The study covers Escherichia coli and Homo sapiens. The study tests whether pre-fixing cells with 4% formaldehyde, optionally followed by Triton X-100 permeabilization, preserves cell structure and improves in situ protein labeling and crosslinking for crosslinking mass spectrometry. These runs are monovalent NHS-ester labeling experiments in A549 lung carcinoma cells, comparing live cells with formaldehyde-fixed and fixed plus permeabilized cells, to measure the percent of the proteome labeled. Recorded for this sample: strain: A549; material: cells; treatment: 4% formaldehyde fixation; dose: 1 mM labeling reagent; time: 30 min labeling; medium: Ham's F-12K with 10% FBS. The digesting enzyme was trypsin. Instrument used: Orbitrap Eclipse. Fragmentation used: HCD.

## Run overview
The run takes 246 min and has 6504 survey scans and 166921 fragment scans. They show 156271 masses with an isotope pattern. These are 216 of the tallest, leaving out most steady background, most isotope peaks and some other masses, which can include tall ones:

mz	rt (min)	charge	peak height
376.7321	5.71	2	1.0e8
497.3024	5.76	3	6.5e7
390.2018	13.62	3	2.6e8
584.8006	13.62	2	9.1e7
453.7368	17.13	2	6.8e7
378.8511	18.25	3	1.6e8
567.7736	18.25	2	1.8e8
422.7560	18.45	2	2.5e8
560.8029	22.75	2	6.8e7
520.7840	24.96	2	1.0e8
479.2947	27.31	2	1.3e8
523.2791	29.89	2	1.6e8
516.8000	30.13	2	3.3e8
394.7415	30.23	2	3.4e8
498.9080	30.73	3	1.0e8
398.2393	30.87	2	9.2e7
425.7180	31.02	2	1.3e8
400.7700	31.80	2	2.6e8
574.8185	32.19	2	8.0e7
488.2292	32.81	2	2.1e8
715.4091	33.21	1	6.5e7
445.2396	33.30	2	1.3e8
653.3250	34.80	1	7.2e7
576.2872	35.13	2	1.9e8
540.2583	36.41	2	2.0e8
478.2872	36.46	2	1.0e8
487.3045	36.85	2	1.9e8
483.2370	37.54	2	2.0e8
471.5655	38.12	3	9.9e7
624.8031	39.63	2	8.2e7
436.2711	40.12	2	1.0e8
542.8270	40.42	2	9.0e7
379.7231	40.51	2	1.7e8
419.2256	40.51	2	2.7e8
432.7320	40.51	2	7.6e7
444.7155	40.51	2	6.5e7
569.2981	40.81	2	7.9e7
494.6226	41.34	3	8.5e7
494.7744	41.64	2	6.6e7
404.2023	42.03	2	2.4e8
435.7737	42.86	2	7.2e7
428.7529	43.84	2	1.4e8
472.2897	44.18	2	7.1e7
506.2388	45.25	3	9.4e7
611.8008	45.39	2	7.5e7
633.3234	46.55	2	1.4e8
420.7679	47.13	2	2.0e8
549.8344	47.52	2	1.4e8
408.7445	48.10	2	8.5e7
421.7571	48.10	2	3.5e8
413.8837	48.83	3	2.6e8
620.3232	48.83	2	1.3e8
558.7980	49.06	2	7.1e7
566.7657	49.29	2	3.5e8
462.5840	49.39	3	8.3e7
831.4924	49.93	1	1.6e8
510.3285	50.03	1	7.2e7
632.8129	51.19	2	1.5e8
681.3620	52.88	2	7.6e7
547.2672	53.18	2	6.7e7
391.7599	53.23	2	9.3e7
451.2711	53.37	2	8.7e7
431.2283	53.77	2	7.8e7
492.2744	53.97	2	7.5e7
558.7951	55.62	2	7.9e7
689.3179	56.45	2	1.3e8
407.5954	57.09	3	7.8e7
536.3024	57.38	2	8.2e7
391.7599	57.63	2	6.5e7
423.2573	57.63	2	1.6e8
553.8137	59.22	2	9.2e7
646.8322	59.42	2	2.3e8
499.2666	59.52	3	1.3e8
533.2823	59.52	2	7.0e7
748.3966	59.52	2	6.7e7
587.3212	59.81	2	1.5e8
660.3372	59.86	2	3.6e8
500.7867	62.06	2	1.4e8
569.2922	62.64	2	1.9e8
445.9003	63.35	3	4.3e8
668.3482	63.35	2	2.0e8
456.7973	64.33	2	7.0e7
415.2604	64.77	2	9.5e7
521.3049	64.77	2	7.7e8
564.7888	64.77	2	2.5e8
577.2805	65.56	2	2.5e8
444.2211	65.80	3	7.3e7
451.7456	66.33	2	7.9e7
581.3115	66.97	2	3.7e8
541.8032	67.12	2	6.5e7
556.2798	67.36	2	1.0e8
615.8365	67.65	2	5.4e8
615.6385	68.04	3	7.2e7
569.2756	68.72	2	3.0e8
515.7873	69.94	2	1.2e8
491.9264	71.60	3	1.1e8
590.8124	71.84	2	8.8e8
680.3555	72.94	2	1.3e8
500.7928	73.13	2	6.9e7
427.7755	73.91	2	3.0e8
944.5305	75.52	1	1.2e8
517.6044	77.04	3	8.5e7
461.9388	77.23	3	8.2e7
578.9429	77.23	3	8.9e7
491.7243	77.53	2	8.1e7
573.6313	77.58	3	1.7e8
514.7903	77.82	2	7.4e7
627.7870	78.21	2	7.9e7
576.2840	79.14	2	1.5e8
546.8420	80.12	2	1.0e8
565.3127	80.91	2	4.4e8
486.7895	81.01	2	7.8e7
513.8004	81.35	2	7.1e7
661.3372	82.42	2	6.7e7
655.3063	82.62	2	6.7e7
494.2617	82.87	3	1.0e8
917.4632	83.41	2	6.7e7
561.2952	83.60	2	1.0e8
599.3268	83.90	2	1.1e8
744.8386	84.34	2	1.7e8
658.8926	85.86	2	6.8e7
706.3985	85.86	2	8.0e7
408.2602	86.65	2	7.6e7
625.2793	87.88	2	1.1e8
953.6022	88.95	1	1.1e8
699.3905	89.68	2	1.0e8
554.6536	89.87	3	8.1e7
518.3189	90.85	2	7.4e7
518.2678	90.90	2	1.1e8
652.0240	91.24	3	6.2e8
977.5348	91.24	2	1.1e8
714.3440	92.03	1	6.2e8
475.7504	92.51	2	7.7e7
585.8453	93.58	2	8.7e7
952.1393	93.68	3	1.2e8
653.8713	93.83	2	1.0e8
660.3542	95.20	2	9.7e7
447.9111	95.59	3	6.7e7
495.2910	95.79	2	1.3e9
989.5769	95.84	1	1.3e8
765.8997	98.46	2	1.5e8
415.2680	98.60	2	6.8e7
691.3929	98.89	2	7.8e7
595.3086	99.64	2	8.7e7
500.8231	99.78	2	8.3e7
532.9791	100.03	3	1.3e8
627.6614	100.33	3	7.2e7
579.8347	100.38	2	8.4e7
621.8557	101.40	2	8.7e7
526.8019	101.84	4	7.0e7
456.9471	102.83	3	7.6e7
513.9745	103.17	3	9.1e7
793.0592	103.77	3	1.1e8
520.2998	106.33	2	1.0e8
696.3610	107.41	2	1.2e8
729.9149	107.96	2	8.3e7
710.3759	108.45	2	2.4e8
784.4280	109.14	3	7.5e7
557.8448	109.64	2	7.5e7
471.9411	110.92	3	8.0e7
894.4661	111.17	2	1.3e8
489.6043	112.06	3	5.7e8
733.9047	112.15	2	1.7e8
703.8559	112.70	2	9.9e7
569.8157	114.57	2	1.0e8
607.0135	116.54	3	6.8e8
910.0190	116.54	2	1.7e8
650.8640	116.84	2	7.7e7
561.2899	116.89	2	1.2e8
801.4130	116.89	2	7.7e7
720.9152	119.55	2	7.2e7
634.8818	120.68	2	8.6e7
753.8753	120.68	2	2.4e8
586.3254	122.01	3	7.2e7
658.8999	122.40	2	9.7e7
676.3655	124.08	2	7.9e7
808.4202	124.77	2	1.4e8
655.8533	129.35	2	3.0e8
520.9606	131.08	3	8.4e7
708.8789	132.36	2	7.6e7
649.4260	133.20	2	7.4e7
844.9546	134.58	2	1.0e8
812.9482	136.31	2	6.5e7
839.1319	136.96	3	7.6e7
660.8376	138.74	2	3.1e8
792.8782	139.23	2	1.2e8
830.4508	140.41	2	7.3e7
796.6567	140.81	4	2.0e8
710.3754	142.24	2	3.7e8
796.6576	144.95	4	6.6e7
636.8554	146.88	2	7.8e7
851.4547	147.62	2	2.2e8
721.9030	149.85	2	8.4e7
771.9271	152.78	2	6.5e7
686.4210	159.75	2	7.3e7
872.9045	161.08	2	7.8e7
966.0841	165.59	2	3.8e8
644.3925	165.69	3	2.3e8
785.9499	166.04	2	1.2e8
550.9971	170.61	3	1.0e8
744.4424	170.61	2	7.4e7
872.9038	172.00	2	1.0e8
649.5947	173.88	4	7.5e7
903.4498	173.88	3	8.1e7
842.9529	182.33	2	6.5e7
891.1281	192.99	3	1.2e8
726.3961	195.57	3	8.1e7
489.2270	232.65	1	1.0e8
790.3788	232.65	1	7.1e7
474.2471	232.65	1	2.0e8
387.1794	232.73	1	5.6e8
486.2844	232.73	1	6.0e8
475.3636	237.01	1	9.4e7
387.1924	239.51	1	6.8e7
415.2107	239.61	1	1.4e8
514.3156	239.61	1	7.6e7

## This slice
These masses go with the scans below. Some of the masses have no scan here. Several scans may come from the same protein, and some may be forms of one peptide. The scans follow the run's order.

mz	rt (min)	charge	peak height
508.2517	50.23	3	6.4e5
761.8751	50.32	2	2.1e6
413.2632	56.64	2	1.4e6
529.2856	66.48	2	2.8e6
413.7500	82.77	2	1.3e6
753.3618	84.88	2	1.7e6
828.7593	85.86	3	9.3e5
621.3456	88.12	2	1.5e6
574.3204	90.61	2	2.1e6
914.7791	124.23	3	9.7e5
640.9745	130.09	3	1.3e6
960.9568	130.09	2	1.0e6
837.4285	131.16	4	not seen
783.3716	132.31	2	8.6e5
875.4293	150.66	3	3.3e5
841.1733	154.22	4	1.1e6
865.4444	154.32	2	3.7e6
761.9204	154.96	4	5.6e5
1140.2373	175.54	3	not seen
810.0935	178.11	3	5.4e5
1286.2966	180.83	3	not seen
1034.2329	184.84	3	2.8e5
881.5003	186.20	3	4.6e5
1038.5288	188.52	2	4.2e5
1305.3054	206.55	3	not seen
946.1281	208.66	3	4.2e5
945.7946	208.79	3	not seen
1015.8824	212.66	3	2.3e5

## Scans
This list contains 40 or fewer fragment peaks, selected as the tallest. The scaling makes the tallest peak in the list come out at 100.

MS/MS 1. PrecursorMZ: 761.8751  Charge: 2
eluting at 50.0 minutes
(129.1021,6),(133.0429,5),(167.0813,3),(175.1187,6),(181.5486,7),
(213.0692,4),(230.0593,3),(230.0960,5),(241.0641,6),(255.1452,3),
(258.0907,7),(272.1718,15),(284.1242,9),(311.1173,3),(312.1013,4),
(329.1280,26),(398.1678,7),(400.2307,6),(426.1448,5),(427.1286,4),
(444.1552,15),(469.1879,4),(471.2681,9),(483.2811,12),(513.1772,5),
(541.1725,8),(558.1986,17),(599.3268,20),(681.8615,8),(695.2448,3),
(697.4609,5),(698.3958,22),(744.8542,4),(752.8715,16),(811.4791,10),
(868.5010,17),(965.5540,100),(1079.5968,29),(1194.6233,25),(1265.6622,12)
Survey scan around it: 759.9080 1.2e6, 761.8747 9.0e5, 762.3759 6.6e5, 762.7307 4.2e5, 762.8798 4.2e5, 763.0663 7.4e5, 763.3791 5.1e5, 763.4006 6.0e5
Candidates, best first:
1. C[+57.0215]PADNPGLVQAQPR: firm, 99%
Explained peaks:
965.5540 y9+
1079.5968 y10+
329.1280 b3+
1194.6233 y11+
698.3958 y6+
599.3268 y5+
558.1986 b5+
868.5010 y8+
752.8715 precursor-H2O++
444.1552 b4+
272.1718 y2+
1265.6622 y12+
483.2811 y9++
811.4791 y7+
284.1242 int. PAD
471.2681 y4+
681.8615 y13++
541.1725 b5-NH3+
258.0907 b2+
398.1678 int. PADN
400.2307 y3+
175.1187 y1+
426.1448 b4-H2O+
133.0429 a1+
230.0960 a2+
255.1452 y2-NH3+
311.1173 b3-H2O+
695.2448 b7-NH3+

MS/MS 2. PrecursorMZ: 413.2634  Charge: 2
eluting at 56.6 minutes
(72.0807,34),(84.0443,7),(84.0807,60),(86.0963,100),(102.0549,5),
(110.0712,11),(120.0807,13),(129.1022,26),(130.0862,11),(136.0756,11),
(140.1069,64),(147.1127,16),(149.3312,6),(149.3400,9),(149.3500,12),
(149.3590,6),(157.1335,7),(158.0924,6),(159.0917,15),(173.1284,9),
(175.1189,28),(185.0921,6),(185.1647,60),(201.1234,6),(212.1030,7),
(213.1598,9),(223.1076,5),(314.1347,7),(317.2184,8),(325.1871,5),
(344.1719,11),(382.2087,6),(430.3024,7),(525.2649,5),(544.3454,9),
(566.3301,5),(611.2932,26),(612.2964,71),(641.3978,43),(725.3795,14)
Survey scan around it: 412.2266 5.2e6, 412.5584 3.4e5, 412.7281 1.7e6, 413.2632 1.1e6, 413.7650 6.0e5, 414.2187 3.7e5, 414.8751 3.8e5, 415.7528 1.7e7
Candidates, best first:
1. K[+56.0262]PNLGLK: good, 85%
Explained peaks:
86.0963 immonium L/I
84.0807 immonium K-NH3
641.3978 y6+
129.1022 y1-H2O+
147.1127 y1+
130.0862 y1-NH3+
544.3454 y5+
317.2184 y3+
430.3024 y4+
157.1335 a1+
382.2087 int. PNLG
325.1871 int. PNL
566.3301 b5+

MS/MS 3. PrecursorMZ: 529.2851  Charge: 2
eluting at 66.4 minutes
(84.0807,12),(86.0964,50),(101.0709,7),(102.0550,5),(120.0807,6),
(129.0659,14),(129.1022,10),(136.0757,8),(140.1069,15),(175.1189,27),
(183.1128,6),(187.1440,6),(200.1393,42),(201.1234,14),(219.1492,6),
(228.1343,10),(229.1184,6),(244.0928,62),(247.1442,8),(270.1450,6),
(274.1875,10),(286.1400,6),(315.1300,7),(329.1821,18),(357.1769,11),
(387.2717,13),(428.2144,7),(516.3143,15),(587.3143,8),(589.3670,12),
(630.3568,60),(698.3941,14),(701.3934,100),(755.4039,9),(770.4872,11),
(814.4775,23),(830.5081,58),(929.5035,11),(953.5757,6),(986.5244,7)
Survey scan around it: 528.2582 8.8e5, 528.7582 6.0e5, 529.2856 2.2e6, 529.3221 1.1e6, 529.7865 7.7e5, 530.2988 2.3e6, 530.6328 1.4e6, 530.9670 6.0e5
Candidates, best first:
1. AGDLANELVR: firm, 99%
Explained peaks:
701.3934 y6+
244.0928 b3+
630.3568 y5+
86.0964 immonium L/I
175.1189 y1+
814.4775 y7+
329.1821 a4+
516.3143 y4+
129.0659 b2+
201.1234 int. DL-CO
387.2717 y3+
357.1769 b4+
929.5035 y8+
274.1875 y2+
428.2144 b5+
315.1300 int. ANE
101.0709 a2+
986.5244 y9+
229.1184 int. DL
286.1400 int. GDL
102.0550 immonium E

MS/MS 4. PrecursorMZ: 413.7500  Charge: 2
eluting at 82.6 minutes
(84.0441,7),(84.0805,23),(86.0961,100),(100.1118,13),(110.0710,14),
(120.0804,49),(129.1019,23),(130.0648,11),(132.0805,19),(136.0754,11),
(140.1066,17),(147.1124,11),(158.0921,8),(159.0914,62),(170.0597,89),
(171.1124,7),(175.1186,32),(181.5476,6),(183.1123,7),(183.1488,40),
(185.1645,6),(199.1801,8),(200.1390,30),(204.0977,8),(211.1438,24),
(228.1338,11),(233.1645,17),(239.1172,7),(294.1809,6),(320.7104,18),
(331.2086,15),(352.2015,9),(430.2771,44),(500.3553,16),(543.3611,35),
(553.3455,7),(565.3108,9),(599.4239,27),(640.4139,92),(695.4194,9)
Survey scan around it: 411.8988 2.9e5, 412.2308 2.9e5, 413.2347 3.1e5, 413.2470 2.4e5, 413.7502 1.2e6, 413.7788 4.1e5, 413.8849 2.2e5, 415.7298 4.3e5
Candidates, best first:
1. WPIVGVR: firm, 99%
Explained peaks:
86.0961 immonium L/I
640.4139 y6+
159.0914 immonium W
430.2771 y4+
183.1488 int. PI-CO
543.3611 y5+
175.1186 y1+
211.1438 int. PI
320.7104 y6++
331.2086 y3+
158.0921 y1-NH3+

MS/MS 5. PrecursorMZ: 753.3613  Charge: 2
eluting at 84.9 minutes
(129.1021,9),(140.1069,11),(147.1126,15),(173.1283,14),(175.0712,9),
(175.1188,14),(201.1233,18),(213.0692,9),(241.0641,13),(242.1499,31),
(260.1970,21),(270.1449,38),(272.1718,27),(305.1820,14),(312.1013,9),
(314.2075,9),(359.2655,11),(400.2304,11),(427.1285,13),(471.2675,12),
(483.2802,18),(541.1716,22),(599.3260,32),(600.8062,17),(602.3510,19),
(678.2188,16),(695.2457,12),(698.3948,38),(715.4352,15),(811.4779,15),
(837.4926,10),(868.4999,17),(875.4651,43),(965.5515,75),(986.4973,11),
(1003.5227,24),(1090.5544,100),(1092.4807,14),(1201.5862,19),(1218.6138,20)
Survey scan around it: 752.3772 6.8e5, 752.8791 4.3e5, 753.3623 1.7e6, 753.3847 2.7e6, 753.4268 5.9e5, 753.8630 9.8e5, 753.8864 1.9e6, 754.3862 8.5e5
Compared with scan 1, this peptide measures about 17.03 Da lighter. The peaks in common include that scan's y3+, y4+, y5+, y6+, y7+, y8+, y9+ and y9++. Moved by the same mass: that scan's b2+ to 241.0641, b3+ to 312.1013, b4+ to 427.1285, b5+ to 541.1716.
Candidates, best first:
1. C[+39.9949]PADNPGLVQAQPR: fair, 75%
Explained peaks:
965.5515 y9+
698.3948 y6+
599.3260 y5+
272.1718 y2+
541.1716 b5+
483.2802 y9++
868.4999 y8+
678.2188 b7-NH3+
811.4779 y7+
175.1188 y1+
427.1285 b4+
241.0641 b2+
471.2675 y4+
695.2457 b7+
400.2304 y3+
312.1013 b3+
213.0692 a2+

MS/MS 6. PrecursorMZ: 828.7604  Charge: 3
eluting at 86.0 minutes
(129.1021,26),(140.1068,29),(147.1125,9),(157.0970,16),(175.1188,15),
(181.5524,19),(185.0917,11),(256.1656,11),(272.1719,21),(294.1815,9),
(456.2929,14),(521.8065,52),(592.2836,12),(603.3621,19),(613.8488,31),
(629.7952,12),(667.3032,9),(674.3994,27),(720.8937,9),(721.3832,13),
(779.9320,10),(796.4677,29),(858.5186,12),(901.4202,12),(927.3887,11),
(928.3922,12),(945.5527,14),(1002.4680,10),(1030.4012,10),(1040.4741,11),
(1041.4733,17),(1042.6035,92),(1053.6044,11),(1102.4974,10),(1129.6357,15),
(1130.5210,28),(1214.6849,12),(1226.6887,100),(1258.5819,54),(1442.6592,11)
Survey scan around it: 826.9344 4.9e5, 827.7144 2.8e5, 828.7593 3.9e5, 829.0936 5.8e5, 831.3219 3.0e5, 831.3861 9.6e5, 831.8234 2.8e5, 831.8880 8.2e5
Candidates, best first:
1. GVGSGPHPPDTQQPSPSK[+56.0262]AFK[+56.0262]PR: good, 90%
Explained peaks:
1226.6887 y10+
1042.6035 y8+
1258.5819 b13+
521.8065 y8++
613.8488 y10++
1130.5210 b12+
674.3994 y5+
129.1021 a2+
272.1719 y2+
603.3621 y4+
157.0970 b2+
1129.6357 y9+
175.1188 y1+
945.5527 y7+
456.2929 y3+
901.4202 b10+
592.2836 b7+
858.5186 y6+
629.7952 b13++
185.0917 int. PS
256.1656 int. K[+56.0262]A
1442.6592 b15+
1002.4680 b11+
667.3032 int. PPDTQQ

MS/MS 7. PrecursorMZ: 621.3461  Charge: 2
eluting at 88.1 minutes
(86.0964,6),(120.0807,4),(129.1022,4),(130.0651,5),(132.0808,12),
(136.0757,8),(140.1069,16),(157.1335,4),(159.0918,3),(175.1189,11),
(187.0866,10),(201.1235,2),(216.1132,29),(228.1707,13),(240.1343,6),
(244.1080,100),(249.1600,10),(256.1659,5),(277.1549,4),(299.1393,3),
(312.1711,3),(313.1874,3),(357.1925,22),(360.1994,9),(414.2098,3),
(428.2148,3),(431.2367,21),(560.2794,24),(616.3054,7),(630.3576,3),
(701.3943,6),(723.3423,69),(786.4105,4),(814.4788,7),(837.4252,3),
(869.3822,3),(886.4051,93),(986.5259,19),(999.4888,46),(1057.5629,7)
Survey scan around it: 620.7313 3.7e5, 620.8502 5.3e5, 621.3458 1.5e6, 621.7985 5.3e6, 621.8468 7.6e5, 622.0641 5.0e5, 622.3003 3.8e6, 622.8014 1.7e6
Candidates, best first:
1. K[+56.0262]AGDLANELVR: tentative, 40%
Explained peaks:
986.5259 y9+
228.1707 a2+
175.1189 y1+
1057.5629 y10+
814.4788 y7+
701.3943 y6+
86.0964 immonium L/I
256.1659 b2+
157.1335 a1+
428.2148 b4+
313.1874 b3+
630.3576 y5+

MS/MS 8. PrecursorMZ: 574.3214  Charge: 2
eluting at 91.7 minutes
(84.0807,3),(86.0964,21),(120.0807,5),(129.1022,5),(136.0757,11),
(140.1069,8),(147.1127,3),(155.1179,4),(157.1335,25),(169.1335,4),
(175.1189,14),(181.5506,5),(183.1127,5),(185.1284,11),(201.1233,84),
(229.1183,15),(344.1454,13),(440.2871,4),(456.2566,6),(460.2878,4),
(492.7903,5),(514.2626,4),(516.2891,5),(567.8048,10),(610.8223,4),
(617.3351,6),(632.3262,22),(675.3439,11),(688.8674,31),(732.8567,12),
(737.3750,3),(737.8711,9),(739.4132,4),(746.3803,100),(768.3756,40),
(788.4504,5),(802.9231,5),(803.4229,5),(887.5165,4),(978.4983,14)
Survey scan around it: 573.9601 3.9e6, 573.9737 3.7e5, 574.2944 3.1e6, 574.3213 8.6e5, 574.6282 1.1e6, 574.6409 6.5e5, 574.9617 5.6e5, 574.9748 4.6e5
Candidates, best first:
1. YPVWLWKR: speculative, 20%
2. YDLTK[+56.0262]LNPK: speculative, 20%
Another sequence also explains some of the peaks.
Explained peaks for the leading candidate:
86.0964 immonium L/I
175.1189 y1+
136.0757 immonium Y
788.4504 y5+
492.7903 y7++
887.5165 y6+
84.0807 immonium K-NH3

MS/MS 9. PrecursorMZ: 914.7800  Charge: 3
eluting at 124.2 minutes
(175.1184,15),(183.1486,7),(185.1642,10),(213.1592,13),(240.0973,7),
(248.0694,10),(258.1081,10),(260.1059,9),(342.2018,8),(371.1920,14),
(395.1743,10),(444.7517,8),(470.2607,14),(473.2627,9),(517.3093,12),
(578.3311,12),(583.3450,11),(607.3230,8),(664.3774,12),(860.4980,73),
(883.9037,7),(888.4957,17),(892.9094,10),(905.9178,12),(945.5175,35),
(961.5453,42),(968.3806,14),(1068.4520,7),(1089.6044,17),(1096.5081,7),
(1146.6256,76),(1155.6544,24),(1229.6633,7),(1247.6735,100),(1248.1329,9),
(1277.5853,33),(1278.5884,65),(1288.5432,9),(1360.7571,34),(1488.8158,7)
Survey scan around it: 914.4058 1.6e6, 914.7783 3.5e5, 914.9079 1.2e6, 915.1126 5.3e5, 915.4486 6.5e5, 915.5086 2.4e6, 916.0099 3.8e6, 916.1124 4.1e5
Candidates, best first:
1. SC[+57.0215]PETLTHAVGMSESPIGPK[+56.0262]STMLR: speculative, 35%
Explained peaks:
945.5175 y8+
1155.6544 y10+
888.4957 y7+
175.1184 y1+
578.3311 y10++
248.0694 b2+
473.2627 y8++
1248.1329 y23++
444.7517 y7++
607.3230 y5+
1096.5081 b10+

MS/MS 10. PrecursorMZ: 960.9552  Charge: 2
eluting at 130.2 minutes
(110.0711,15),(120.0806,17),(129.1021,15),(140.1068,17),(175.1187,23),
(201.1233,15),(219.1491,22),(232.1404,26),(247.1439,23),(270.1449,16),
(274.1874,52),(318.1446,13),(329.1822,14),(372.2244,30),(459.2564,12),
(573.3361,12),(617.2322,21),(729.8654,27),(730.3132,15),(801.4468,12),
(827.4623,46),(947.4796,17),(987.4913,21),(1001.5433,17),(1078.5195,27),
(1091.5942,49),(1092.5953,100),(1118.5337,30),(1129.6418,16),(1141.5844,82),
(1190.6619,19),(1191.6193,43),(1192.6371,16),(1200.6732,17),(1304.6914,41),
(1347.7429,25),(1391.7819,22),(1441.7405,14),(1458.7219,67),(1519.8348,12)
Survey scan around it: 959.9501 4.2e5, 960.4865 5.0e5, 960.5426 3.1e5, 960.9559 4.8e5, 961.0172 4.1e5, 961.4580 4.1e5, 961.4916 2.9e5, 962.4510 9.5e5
Candidates, best first:
1. ETMTPGYPQDLDIIDGR: good, 90%
Explained peaks:
1141.5844 y10+
1458.7219 y13+
729.8654 y13++
232.1404 y2+
175.1187 y1+
318.1446 int. PGY
801.4468 y7+
573.3361 y5+
Probably co-isolated: FVLSGANIMC[+57.0215]PGLTSPGAK/2 at m/z 960.49, with b2+ 247.1439, y4+ 372.2244, y5+ 459.2564, y9+ 827.4623, y10+ 987.4913, y11+ 1118.5337

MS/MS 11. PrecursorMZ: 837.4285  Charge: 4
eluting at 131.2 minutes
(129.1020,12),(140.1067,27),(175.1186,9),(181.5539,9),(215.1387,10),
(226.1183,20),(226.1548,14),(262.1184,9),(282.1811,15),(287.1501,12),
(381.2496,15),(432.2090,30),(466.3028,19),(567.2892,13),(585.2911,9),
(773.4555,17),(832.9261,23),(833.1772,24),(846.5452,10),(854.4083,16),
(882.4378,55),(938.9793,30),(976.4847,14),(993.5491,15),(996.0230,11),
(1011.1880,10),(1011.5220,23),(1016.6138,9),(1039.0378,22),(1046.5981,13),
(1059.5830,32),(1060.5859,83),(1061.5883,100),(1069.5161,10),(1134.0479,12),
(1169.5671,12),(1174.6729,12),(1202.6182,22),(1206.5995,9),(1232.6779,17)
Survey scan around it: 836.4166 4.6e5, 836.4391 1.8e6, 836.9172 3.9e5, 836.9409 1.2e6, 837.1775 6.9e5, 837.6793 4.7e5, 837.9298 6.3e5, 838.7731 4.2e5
Candidates, best first:
1. QWVESSPKPMVSLLGSGRPTGSPLSAEFSGTR isolated at M+1: good, 90%
Explained peaks:
882.4378 y18++
938.9793 y19++
833.1772 precursor-NH3++++ iso1
832.9261 precursor-NH3++++
1011.5220 y30+++ iso1
1039.0378 y21++
1202.6182 y24++
854.4083 y8+
567.2892 y5+
287.1501 a2+
1011.1880 y30+++
175.1186 y1+

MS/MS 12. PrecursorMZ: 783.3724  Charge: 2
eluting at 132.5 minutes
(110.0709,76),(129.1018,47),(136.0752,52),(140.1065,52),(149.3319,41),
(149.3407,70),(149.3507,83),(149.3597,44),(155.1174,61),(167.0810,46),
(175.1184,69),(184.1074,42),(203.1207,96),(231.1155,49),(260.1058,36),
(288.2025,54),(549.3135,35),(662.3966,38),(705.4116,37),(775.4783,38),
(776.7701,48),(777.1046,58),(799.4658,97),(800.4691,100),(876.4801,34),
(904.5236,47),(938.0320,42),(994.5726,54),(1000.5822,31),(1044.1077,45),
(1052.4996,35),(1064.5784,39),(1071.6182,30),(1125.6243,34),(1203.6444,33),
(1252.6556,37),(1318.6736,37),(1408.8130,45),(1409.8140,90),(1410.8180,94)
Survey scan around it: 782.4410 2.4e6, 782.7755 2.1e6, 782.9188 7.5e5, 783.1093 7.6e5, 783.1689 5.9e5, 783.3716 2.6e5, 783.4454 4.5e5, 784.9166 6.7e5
Candidates, best first:
1. SC[+57.0215]DGNQELLNFLR: firm, 99%
Explained peaks:
175.1184 y1+
288.2025 y2+
904.5236 y7+
775.4783 y6+
662.3966 y5+
1318.6736 y11+
549.3135 y4+
1203.6444 y10+

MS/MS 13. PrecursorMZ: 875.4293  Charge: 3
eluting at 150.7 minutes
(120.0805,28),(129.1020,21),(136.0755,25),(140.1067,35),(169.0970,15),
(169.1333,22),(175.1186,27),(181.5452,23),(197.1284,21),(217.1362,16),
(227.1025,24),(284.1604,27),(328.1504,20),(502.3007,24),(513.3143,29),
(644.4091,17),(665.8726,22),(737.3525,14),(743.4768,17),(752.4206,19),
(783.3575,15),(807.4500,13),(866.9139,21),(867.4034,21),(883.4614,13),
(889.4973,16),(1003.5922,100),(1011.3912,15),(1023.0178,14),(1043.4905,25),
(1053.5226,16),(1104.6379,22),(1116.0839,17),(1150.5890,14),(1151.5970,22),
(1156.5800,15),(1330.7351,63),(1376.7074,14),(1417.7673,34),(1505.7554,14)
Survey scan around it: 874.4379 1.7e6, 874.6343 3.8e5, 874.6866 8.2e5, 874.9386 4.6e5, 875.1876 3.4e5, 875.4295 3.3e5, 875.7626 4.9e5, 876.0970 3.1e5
Candidates, best first:
1. ESMC[+57.0215]STPAFPVSPETPYVK[+56.0262]TALR: tentative, 40%
Explained peaks:
1003.5922 y8+
1330.7351 y11+
1417.7673 y12+
120.0805 immonium F
175.1186 y1+
284.1604 int. PVS
136.0755 immonium Y
227.1025 int. PE
502.3007 y8++
169.1333 int. PV-CO
665.8726 y11++
1104.6379 y9+
197.1284 int. PV
328.1504 int. PET
743.4768 y6+
644.4091 y5+
169.0970 int. PA
1011.3912 b9+
807.4500 y14++

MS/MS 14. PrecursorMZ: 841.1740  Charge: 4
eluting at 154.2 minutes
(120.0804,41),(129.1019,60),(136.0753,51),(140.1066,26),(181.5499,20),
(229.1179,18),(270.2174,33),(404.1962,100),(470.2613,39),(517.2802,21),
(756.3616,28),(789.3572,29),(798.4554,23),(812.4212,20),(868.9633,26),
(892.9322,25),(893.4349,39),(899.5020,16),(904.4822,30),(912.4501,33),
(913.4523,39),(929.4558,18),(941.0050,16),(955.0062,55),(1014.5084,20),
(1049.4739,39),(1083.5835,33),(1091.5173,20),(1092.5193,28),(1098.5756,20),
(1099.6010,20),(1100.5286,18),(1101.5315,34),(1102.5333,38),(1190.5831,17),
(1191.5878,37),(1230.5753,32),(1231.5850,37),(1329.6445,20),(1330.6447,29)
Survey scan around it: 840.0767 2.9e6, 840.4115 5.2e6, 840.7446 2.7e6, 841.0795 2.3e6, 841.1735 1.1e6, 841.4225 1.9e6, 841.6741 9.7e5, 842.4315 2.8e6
Candidates, best first:
1. LKGC[+57.0215]SNEPYFGSLTALVC[+57.0215]QHSITPLALPC[+57.0215]K: good, 90%
Explained peaks:
404.1962 y3+
129.1019 y1-H2O+
955.0062 y17++
136.0753 immonium Y
120.0804 immonium F
1049.4739 b9+
1083.5835 y20++
904.4822 y16++
789.3572 b7+
868.9633 y15++
798.4554 y7+
517.2802 y4+
812.4212 y14++
899.5020 y8+
Probably co-isolated: IKWGDAGAEYVVESTGVFTTMEK/3 at m/z 840.08, with y6+ 756.3616, y8+ 912.4501, b10+ 1091.5173, y10+ 1100.5286, b11+ 1190.5831

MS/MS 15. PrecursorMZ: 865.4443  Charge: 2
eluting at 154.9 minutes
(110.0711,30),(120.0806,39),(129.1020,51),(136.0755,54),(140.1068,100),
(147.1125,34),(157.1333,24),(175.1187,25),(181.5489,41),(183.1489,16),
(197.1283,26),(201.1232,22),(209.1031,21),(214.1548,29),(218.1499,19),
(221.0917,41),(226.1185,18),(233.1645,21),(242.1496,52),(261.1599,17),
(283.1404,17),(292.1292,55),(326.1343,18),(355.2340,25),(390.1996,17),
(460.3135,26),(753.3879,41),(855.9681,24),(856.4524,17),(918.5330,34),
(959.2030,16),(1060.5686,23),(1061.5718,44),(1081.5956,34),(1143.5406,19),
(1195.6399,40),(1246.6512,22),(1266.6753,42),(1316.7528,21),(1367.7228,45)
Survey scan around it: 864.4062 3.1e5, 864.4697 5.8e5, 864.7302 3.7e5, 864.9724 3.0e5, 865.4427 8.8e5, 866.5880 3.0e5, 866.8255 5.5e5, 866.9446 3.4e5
Candidates, best first:
1. YGAATANYMEVVSLLK: firm, 99%
Explained peaks:
292.1292 b3+
136.0755 immonium Y
129.1020 y1-H2O+
1367.7228 y12+
1266.6753 y11+
221.0917 b2+
1195.6399 y10+
1081.5956 y9+
918.5330 y8+
147.1125 y1+
460.3135 y4+

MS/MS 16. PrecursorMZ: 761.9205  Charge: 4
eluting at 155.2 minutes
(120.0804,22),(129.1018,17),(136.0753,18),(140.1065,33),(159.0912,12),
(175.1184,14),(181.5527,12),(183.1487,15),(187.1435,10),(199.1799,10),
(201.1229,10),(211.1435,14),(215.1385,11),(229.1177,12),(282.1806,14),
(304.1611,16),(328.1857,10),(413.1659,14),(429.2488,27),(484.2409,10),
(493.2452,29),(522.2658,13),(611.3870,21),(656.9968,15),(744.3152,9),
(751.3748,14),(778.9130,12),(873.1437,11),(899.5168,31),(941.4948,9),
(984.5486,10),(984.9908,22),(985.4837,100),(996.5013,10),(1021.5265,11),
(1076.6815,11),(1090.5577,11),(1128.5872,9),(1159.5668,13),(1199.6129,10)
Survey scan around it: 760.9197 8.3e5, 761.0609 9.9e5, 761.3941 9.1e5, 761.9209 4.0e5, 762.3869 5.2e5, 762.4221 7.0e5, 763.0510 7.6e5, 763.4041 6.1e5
Candidates, best first:
1. K[+56.0262]PFPLVKPLPGEEPLFTIPHTQEAFR: speculative, 35%
Explained peaks:
985.4837 y8+
493.2452 y8++
429.2488 b3+
120.0804 immonium F
984.9908 y17++
656.9968 y17+++
183.1487 int. PL-CO
282.1806 b2+
211.1435 int. PL
413.1659 int. PGEE
751.3748 y6+
175.1184 y1+
522.2658 y4+
778.9130 y13++
215.1385 int. TI
1076.6815 b9+
187.1435 int. TI-CO
1199.6129 y10+
484.2409 y8-H2O++

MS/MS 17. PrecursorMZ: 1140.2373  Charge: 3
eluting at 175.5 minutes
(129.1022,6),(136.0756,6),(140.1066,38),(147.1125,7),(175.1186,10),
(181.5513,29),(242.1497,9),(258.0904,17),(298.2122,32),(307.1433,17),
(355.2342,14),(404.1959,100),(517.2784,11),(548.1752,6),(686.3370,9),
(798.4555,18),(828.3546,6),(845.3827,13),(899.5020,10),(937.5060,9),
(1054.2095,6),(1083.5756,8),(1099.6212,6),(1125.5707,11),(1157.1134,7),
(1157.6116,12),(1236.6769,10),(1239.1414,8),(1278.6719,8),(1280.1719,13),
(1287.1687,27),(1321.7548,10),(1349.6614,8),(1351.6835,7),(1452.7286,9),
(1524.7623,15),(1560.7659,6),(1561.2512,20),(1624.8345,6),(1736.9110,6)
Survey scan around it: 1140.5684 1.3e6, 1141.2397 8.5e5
Candidates, best first:
1. LK[+56.0262]GC[+57.0215]SNEPYFGSLTALVC[+57.0215]QHSITPLALPC[+57.0215]K isolated at M+1: good, 90%
Explained peaks:
404.1959 y3+
298.2122 b2+
1287.1687 y23++
798.4555 y7+
307.1433 y2+
258.0904 int. PC[+57.0215]
1524.7623 y13+
355.2342 b3+
845.3827 b7+
1157.6116 y21++ iso1
517.2784 y4+
899.5020 y8+
1236.6769 y11+
242.1497 int. K[+56.0262]G
1083.5756 y20++
1351.6835 y24++
1157.1134 y21++
147.1125 y1+
1560.7659 y28++
828.3546 b7-NH3+
129.1022 y1-H2O+
136.0756 immonium Y
1099.6212 y10+
1736.9110 y15+

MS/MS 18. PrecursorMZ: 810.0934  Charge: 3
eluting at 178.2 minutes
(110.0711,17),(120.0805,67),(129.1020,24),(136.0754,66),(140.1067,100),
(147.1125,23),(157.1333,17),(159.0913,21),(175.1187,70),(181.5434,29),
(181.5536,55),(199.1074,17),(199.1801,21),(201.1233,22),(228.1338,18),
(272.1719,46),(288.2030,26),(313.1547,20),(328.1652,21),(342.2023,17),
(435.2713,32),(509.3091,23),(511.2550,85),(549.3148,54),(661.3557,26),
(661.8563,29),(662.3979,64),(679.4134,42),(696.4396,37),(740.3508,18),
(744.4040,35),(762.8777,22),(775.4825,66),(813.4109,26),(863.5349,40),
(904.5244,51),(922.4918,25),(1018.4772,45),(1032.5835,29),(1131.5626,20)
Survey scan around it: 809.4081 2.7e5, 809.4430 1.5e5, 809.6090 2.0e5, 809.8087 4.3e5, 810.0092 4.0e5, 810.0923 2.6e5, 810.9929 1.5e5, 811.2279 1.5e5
Candidates, best first:
1. [+56.0262]-KPNLGLK[+56.0262]SC[+57.0215]DGNQELLNFLR: tentative, 40%
2. K[+56.0262]PNLGLK[+56.0262]SC[+57.0215]DGNQELLNFLR: speculative, 15%
The site of the modification is ambiguous.
Explained peaks for the leading candidate:
175.1187 y1+
120.0805 immonium F
775.4825 y6+
662.3979 y5+
549.3148 y4+
904.5244 y7+
679.4134 b6+
863.5349 b7+
435.2713 y3+
1032.5835 y8+
288.2030 y2+
509.3091 b4+
762.8777 b13++
228.1338 int. NL
157.1333 a1+

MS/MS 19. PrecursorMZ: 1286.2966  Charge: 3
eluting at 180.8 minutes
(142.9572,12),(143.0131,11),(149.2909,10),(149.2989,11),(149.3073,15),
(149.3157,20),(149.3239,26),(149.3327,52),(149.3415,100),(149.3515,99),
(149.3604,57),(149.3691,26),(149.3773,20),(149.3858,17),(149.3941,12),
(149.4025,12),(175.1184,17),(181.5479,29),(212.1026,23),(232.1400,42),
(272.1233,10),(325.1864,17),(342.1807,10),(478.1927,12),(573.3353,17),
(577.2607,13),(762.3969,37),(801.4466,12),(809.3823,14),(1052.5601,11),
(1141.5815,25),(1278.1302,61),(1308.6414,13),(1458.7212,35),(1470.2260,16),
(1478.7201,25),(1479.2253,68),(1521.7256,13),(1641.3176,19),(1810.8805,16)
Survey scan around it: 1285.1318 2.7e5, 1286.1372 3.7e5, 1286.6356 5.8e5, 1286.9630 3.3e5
Against scan 10, this peptide measures about 1935.97 Da heavier. The peaks in common include that scan's y1+, y2+, y5+, y7+, y10+ and y13+.
Candidates, best first:
1. AGVDYAPNLPPFPSPADVKETMTPGYPQDLDIIDGR: tentative, 60%
Explained peaks:
1479.2253 y27++ iso1
232.1400 y2+
1458.7212 y13+
1141.5815 y10+
1478.7201 y27++
175.1184 y1+
573.3353 y5+
577.2607 b6+
801.4466 y7+

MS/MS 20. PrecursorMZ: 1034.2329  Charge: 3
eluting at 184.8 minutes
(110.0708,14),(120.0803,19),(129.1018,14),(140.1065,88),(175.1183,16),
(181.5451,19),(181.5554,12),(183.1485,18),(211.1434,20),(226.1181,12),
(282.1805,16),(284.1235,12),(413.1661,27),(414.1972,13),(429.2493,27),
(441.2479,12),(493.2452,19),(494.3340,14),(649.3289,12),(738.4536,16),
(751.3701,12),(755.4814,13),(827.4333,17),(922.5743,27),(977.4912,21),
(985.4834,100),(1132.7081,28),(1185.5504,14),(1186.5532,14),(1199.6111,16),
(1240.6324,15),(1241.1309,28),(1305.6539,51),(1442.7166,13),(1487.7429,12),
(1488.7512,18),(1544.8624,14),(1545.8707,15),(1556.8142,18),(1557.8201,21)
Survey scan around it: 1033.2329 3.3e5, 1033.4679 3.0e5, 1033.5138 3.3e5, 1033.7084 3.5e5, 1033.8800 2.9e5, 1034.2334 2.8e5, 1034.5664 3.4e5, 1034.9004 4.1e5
Candidates, best first: unknown

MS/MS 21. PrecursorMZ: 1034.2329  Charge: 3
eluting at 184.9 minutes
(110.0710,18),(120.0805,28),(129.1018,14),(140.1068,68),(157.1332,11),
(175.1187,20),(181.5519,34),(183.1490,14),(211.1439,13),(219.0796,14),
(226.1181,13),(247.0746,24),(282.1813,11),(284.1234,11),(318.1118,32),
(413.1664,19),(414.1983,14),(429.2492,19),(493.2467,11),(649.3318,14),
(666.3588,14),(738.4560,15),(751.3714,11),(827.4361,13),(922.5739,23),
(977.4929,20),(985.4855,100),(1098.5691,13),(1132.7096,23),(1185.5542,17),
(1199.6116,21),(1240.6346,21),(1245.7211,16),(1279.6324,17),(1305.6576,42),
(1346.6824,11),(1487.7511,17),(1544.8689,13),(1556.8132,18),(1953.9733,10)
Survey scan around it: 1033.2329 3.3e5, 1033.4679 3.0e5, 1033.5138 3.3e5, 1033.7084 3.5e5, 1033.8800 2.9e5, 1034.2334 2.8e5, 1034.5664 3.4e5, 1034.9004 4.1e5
Candidates, best first: no peptide assigned

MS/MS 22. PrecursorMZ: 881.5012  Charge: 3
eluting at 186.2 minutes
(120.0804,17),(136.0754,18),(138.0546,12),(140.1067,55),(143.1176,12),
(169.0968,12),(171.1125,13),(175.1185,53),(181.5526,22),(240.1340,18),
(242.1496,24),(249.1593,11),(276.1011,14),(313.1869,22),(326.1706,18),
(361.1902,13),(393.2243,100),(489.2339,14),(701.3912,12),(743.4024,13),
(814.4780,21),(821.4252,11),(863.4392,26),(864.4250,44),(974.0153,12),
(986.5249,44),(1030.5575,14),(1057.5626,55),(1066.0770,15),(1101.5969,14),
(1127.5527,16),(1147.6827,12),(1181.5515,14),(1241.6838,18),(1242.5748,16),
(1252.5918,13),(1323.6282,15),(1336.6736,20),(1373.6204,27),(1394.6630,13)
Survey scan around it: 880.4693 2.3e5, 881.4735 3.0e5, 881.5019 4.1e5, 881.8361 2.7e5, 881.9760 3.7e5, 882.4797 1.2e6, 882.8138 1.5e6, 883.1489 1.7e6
Candidates, best first:
1. VATPPPSVLQLNK[+56.0262]K[+56.0262]AGDLANELVR: speculative, 30%
Explained peaks:
1057.5626 y10+
175.1185 y1+
986.5249 y9+
313.1869 int. K[+56.0262]AG
814.4780 y7+
1241.6838 y11+
171.1125 b2+
143.1176 a2+
701.3912 y6+

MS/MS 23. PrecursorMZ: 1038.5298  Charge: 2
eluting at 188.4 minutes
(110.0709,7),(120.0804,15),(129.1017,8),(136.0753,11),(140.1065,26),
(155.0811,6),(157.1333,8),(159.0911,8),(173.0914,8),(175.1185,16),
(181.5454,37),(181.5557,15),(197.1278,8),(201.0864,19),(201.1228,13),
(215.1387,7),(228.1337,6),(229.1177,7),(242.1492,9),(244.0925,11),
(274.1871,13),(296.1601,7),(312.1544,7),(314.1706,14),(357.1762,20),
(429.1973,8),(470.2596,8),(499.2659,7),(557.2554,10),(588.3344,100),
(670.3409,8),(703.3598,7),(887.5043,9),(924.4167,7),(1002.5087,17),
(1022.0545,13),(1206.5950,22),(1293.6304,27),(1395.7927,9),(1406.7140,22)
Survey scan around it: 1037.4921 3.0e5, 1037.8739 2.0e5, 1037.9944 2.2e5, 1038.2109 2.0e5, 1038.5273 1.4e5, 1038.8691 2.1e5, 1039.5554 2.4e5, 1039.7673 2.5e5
Candidates, best first:
1. AELDQLLSGFGLEDPGSSLK: firm, 99%
Explained peaks:
588.3344 y6+
1293.6304 y13+
1406.7140 y14+
1206.5950 y12+
357.1762 int. LDQ
201.0864 b2+
1002.5087 y10+
120.0804 immonium F
314.1706 b3+
201.1228 int. LS
244.0925 int. DQ
557.2554 b5+
242.1492 int. QL
173.0914 a2+
429.1973 b4+
670.3409 b6+
470.2596 int. LDQL
129.1017 y1-H2O+
296.1601 b3-H2O+
703.3598 y7+
229.1177 int. LD
155.0811 int. PG

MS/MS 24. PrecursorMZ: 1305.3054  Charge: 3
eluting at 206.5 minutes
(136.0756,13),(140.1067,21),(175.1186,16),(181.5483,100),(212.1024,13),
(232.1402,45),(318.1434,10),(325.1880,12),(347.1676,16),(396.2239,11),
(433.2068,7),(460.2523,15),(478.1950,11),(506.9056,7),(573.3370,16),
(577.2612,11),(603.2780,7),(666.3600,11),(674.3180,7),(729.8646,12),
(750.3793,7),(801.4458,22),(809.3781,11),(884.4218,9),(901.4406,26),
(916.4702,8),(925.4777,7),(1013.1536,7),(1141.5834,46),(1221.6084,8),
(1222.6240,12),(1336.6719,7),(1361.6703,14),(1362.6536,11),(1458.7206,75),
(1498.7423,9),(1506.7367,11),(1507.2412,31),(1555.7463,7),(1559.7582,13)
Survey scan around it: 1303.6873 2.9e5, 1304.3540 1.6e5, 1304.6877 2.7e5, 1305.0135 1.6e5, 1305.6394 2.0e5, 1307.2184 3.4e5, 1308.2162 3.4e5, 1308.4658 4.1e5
Candidates, best first:
1. AGVDYAPNLPPFPSPADVK[+56.0262]ETMTPGYPQDLDIIDGR isolated at M+1: tentative, 40%
Explained peaks:
1458.7206 y13+
1141.5834 y10+
232.1402 y2+
1507.2412 y27++ iso1
901.4406 b9+
801.4458 y7+
573.3370 y5+
175.1186 y1+
347.1676 y3+
460.2523 y4+
1361.6703 y12+
1559.7582 y14+
136.0756 immonium Y
212.1024 int. PN
325.1880 int. PNL
729.8646 y13++
577.2612 b6+
1506.7367 y27++
396.2239 int. APNL
666.3600 int. PNLPPF
318.1434 int. PGY
884.4218 b9-NH3+
916.4702 y8+
674.3180 b7+

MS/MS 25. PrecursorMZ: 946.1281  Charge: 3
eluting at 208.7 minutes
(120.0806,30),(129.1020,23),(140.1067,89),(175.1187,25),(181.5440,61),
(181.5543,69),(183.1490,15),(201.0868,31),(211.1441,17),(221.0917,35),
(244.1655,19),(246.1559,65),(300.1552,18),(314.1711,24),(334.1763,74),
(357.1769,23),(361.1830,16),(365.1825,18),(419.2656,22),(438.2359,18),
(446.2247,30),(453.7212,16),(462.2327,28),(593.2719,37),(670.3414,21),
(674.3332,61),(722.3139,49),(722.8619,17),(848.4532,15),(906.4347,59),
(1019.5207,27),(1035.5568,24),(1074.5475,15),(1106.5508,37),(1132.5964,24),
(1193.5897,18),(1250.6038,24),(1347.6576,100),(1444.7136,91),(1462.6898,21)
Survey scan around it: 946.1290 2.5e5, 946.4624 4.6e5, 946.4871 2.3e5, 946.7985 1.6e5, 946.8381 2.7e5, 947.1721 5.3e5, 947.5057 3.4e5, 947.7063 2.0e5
Candidates, best first:
1. AELDQLLSGFGLEDPGSSLK[+56.0262]EMTDAR isolated at M+1: good, 90%
Explained peaks:
1347.6576 y12+
246.1559 y2+
674.3332 y12++
906.4347 y7+
722.3139 y6+
1106.5508 y9+
593.2719 y5+
201.0868 b2+
120.0806 immonium F
462.2327 y4+
1019.5207 y8+
175.1187 y1+
314.1711 b3+
1250.6038 y11+
357.1769 int. LDQ
670.3414 b6+
1462.6898 y13+
1193.5897 y10+
300.1552 int. GLE
453.7212 y7++
361.1830 y3+
1074.5475 b10+

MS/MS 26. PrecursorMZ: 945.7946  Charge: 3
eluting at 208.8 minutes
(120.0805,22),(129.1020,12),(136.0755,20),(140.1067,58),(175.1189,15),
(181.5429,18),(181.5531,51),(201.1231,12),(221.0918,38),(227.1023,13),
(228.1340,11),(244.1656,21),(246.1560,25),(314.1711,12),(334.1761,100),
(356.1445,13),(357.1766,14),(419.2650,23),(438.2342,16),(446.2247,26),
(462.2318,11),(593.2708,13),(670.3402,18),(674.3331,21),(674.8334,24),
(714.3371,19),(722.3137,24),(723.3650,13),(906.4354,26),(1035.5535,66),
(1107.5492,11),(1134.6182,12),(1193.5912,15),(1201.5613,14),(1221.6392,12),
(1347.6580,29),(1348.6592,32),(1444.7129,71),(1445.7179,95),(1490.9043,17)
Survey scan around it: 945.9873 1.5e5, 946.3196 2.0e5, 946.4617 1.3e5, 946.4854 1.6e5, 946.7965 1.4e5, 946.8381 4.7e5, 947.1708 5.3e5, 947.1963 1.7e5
Candidates, best first:
1. AELDQLLSGFGLEDPGSSLK[+56.0262]EMTDAR: tentative, 40%
Explained peaks:
1348.6592 y12+ iso1
1347.6580 y12+
906.4354 y7+
246.1560 y2+
674.8334 y12++ iso1
722.3137 y6+
120.0805 immonium F
674.3331 y12++
670.3402 b6+
1193.5912 y10+
175.1189 y1+
357.1766 int. LDQ
593.2708 y5+
314.1711 b3+
462.2318 y4+

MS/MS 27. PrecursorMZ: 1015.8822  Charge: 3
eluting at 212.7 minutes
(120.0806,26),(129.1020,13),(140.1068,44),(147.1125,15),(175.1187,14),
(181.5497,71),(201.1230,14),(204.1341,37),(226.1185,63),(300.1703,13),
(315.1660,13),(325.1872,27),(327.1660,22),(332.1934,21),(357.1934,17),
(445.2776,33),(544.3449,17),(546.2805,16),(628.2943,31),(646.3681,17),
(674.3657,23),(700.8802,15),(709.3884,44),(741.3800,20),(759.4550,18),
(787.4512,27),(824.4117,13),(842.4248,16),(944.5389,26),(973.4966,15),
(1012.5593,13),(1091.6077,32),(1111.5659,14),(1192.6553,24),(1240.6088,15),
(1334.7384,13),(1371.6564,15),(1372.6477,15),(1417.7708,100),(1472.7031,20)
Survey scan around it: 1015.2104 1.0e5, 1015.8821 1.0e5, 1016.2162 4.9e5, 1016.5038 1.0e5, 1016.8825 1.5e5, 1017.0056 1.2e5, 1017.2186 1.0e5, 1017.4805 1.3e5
Candidates, best first:
1. IWGLGFLPQVSTDLTPQTFSEK[+56.0262]VLQGK: good, 90%
Explained peaks:
1417.7708 y12+
226.1185 int. PQ
709.3884 y12++
204.1341 y2+
445.2776 y4+
1091.6077 y9+
628.2943 int. PQVSTD
325.1872 int. PQV
787.4512 b7+
944.5389 y8+
120.0806 immonium F
1192.6553 y10+
674.3657 b6+
327.1660 int. TPQ
332.1934 y3+
759.4550 a7+
357.1934 b3+
544.3449 y5+
646.3681 a6+
700.8802 y12-NH3++
147.1125 y1+
300.1703 b2+
129.1020 y1-H2O+
1012.5593 b9+
315.1660 y3-NH3+

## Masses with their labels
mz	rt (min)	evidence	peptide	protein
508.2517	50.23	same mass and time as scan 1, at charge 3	C[+57.0215]PADNPGLVQAQPR	TNS3
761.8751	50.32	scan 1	C[+57.0215]PADNPGLVQAQPR	TNS3
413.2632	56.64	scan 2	K[+56.0262]PNLGLK	BAZ1B
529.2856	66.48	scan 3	AGDLANELVR	TNS3
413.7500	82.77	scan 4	WPIVGVR	GPD2
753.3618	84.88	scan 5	C[+39.9949]PADNPGLVQAQPR (uncertain)	TNS3, if the peptide is right
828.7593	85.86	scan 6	GVGSGPHPPDTQQPSPSK[+56.0262]AFK[+56.0262]PR	TNS3
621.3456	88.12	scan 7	K[+56.0262]AGDLANELVR (only a guess)	TNS3, if the peptide is right
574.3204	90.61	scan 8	YPVWLWKR (only a guess)	-
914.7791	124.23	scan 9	SC[+57.0215]PETLTHAVGMSESPIGPK[+56.0262]STMLR (only a guess)	TNS3, if the peptide is right
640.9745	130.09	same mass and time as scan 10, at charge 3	ETMTPGYPQDLDIIDGR	TNS3
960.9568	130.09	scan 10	ETMTPGYPQDLDIIDGR	TNS3
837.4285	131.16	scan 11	QWVESSPKPMVSLLGSGRPTGSPLSAEFSGTR isolated at M+1	TNS3
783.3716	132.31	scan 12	SC[+57.0215]DGNQELLNFLR	BAZ1B
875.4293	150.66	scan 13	ESMC[+57.0215]STPAFPVSPETPYVK[+56.0262]TALR (only a guess)	TNS3, if the peptide is right
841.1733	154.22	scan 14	LKGC[+57.0215]SNEPYFGSLTALVC[+57.0215]QHSITPLALPC[+57.0215]K	TNS3
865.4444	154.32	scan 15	YGAATANYMEVVSLLK	GPD2
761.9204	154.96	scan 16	K[+56.0262]PFPLVKPLPGEEPLFTIPHTQEAFR (only a guess)	BAZ1B, if the peptide is right
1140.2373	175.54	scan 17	LK[+56.0262]GC[+57.0215]SNEPYFGSLTALVC[+57.0215]QHSITPLALPC[+57.0215]K isolated at M+1	TNS3
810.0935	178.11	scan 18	[+56.0262]-KPNLGLK[+56.0262]SC[+57.0215]DGNQELLNFLR (only a guess)	BAZ1B, if the peptide is right
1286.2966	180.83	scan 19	AGVDYAPNLPPFPSPADVKETMTPGYPQDLDIIDGR (uncertain)	TNS3, if the peptide is right
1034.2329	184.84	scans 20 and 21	no label	-
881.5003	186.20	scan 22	VATPPPSVLQLNK[+56.0262]K[+56.0262]AGDLANELVR (only a guess)	TNS3, if the peptide is right
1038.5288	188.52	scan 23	AELDQLLSGFGLEDPGSSLK	TNS3
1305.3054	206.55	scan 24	AGVDYAPNLPPFPSPADVK[+56.0262]ETMTPGYPQDLDIIDGR isolated at M+1 (only a guess)	TNS3, if the peptide is right
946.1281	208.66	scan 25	AELDQLLSGFGLEDPGSSLK[+56.0262]EMTDAR isolated at M+1	TNS3
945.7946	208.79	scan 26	AELDQLLSGFGLEDPGSSLK[+56.0262]EMTDAR (only a guess)	TNS3, if the peptide is right
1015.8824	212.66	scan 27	IWGLGFLPQVSTDLTPQTFSEK[+56.0262]VLQGK	DNAJC10

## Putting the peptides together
- Scans 1, 3, 6, 10, 11, 14, 17, 23 and 25: 8 peptides of Tensin-3 (TNS3, Q68CZ2). These scans cover residues 423-448, 615-628, 646-668, 817-833, 948-979, 1226-1235 and 1248-1277 of its 1445 residues. Scans 5, 7, 9, 13, 19, 22, 24 and 26 may belong here too.
- Scans 2 and 12: 2 peptides of Tyrosine-protein kinase BAZ1B (BAZ1B, Q9UIG0). These scans cover residues 1037-1056 of its 1483 residues. Scans 16 and 18 may belong here too.
- Scans 4 and 15: 2 peptides of Glycerol-3-phosphate dehydrogenase, mitochondrial (GPD2, P43304). These scans cover residues 239-254 and 519-525 of its 727 residues.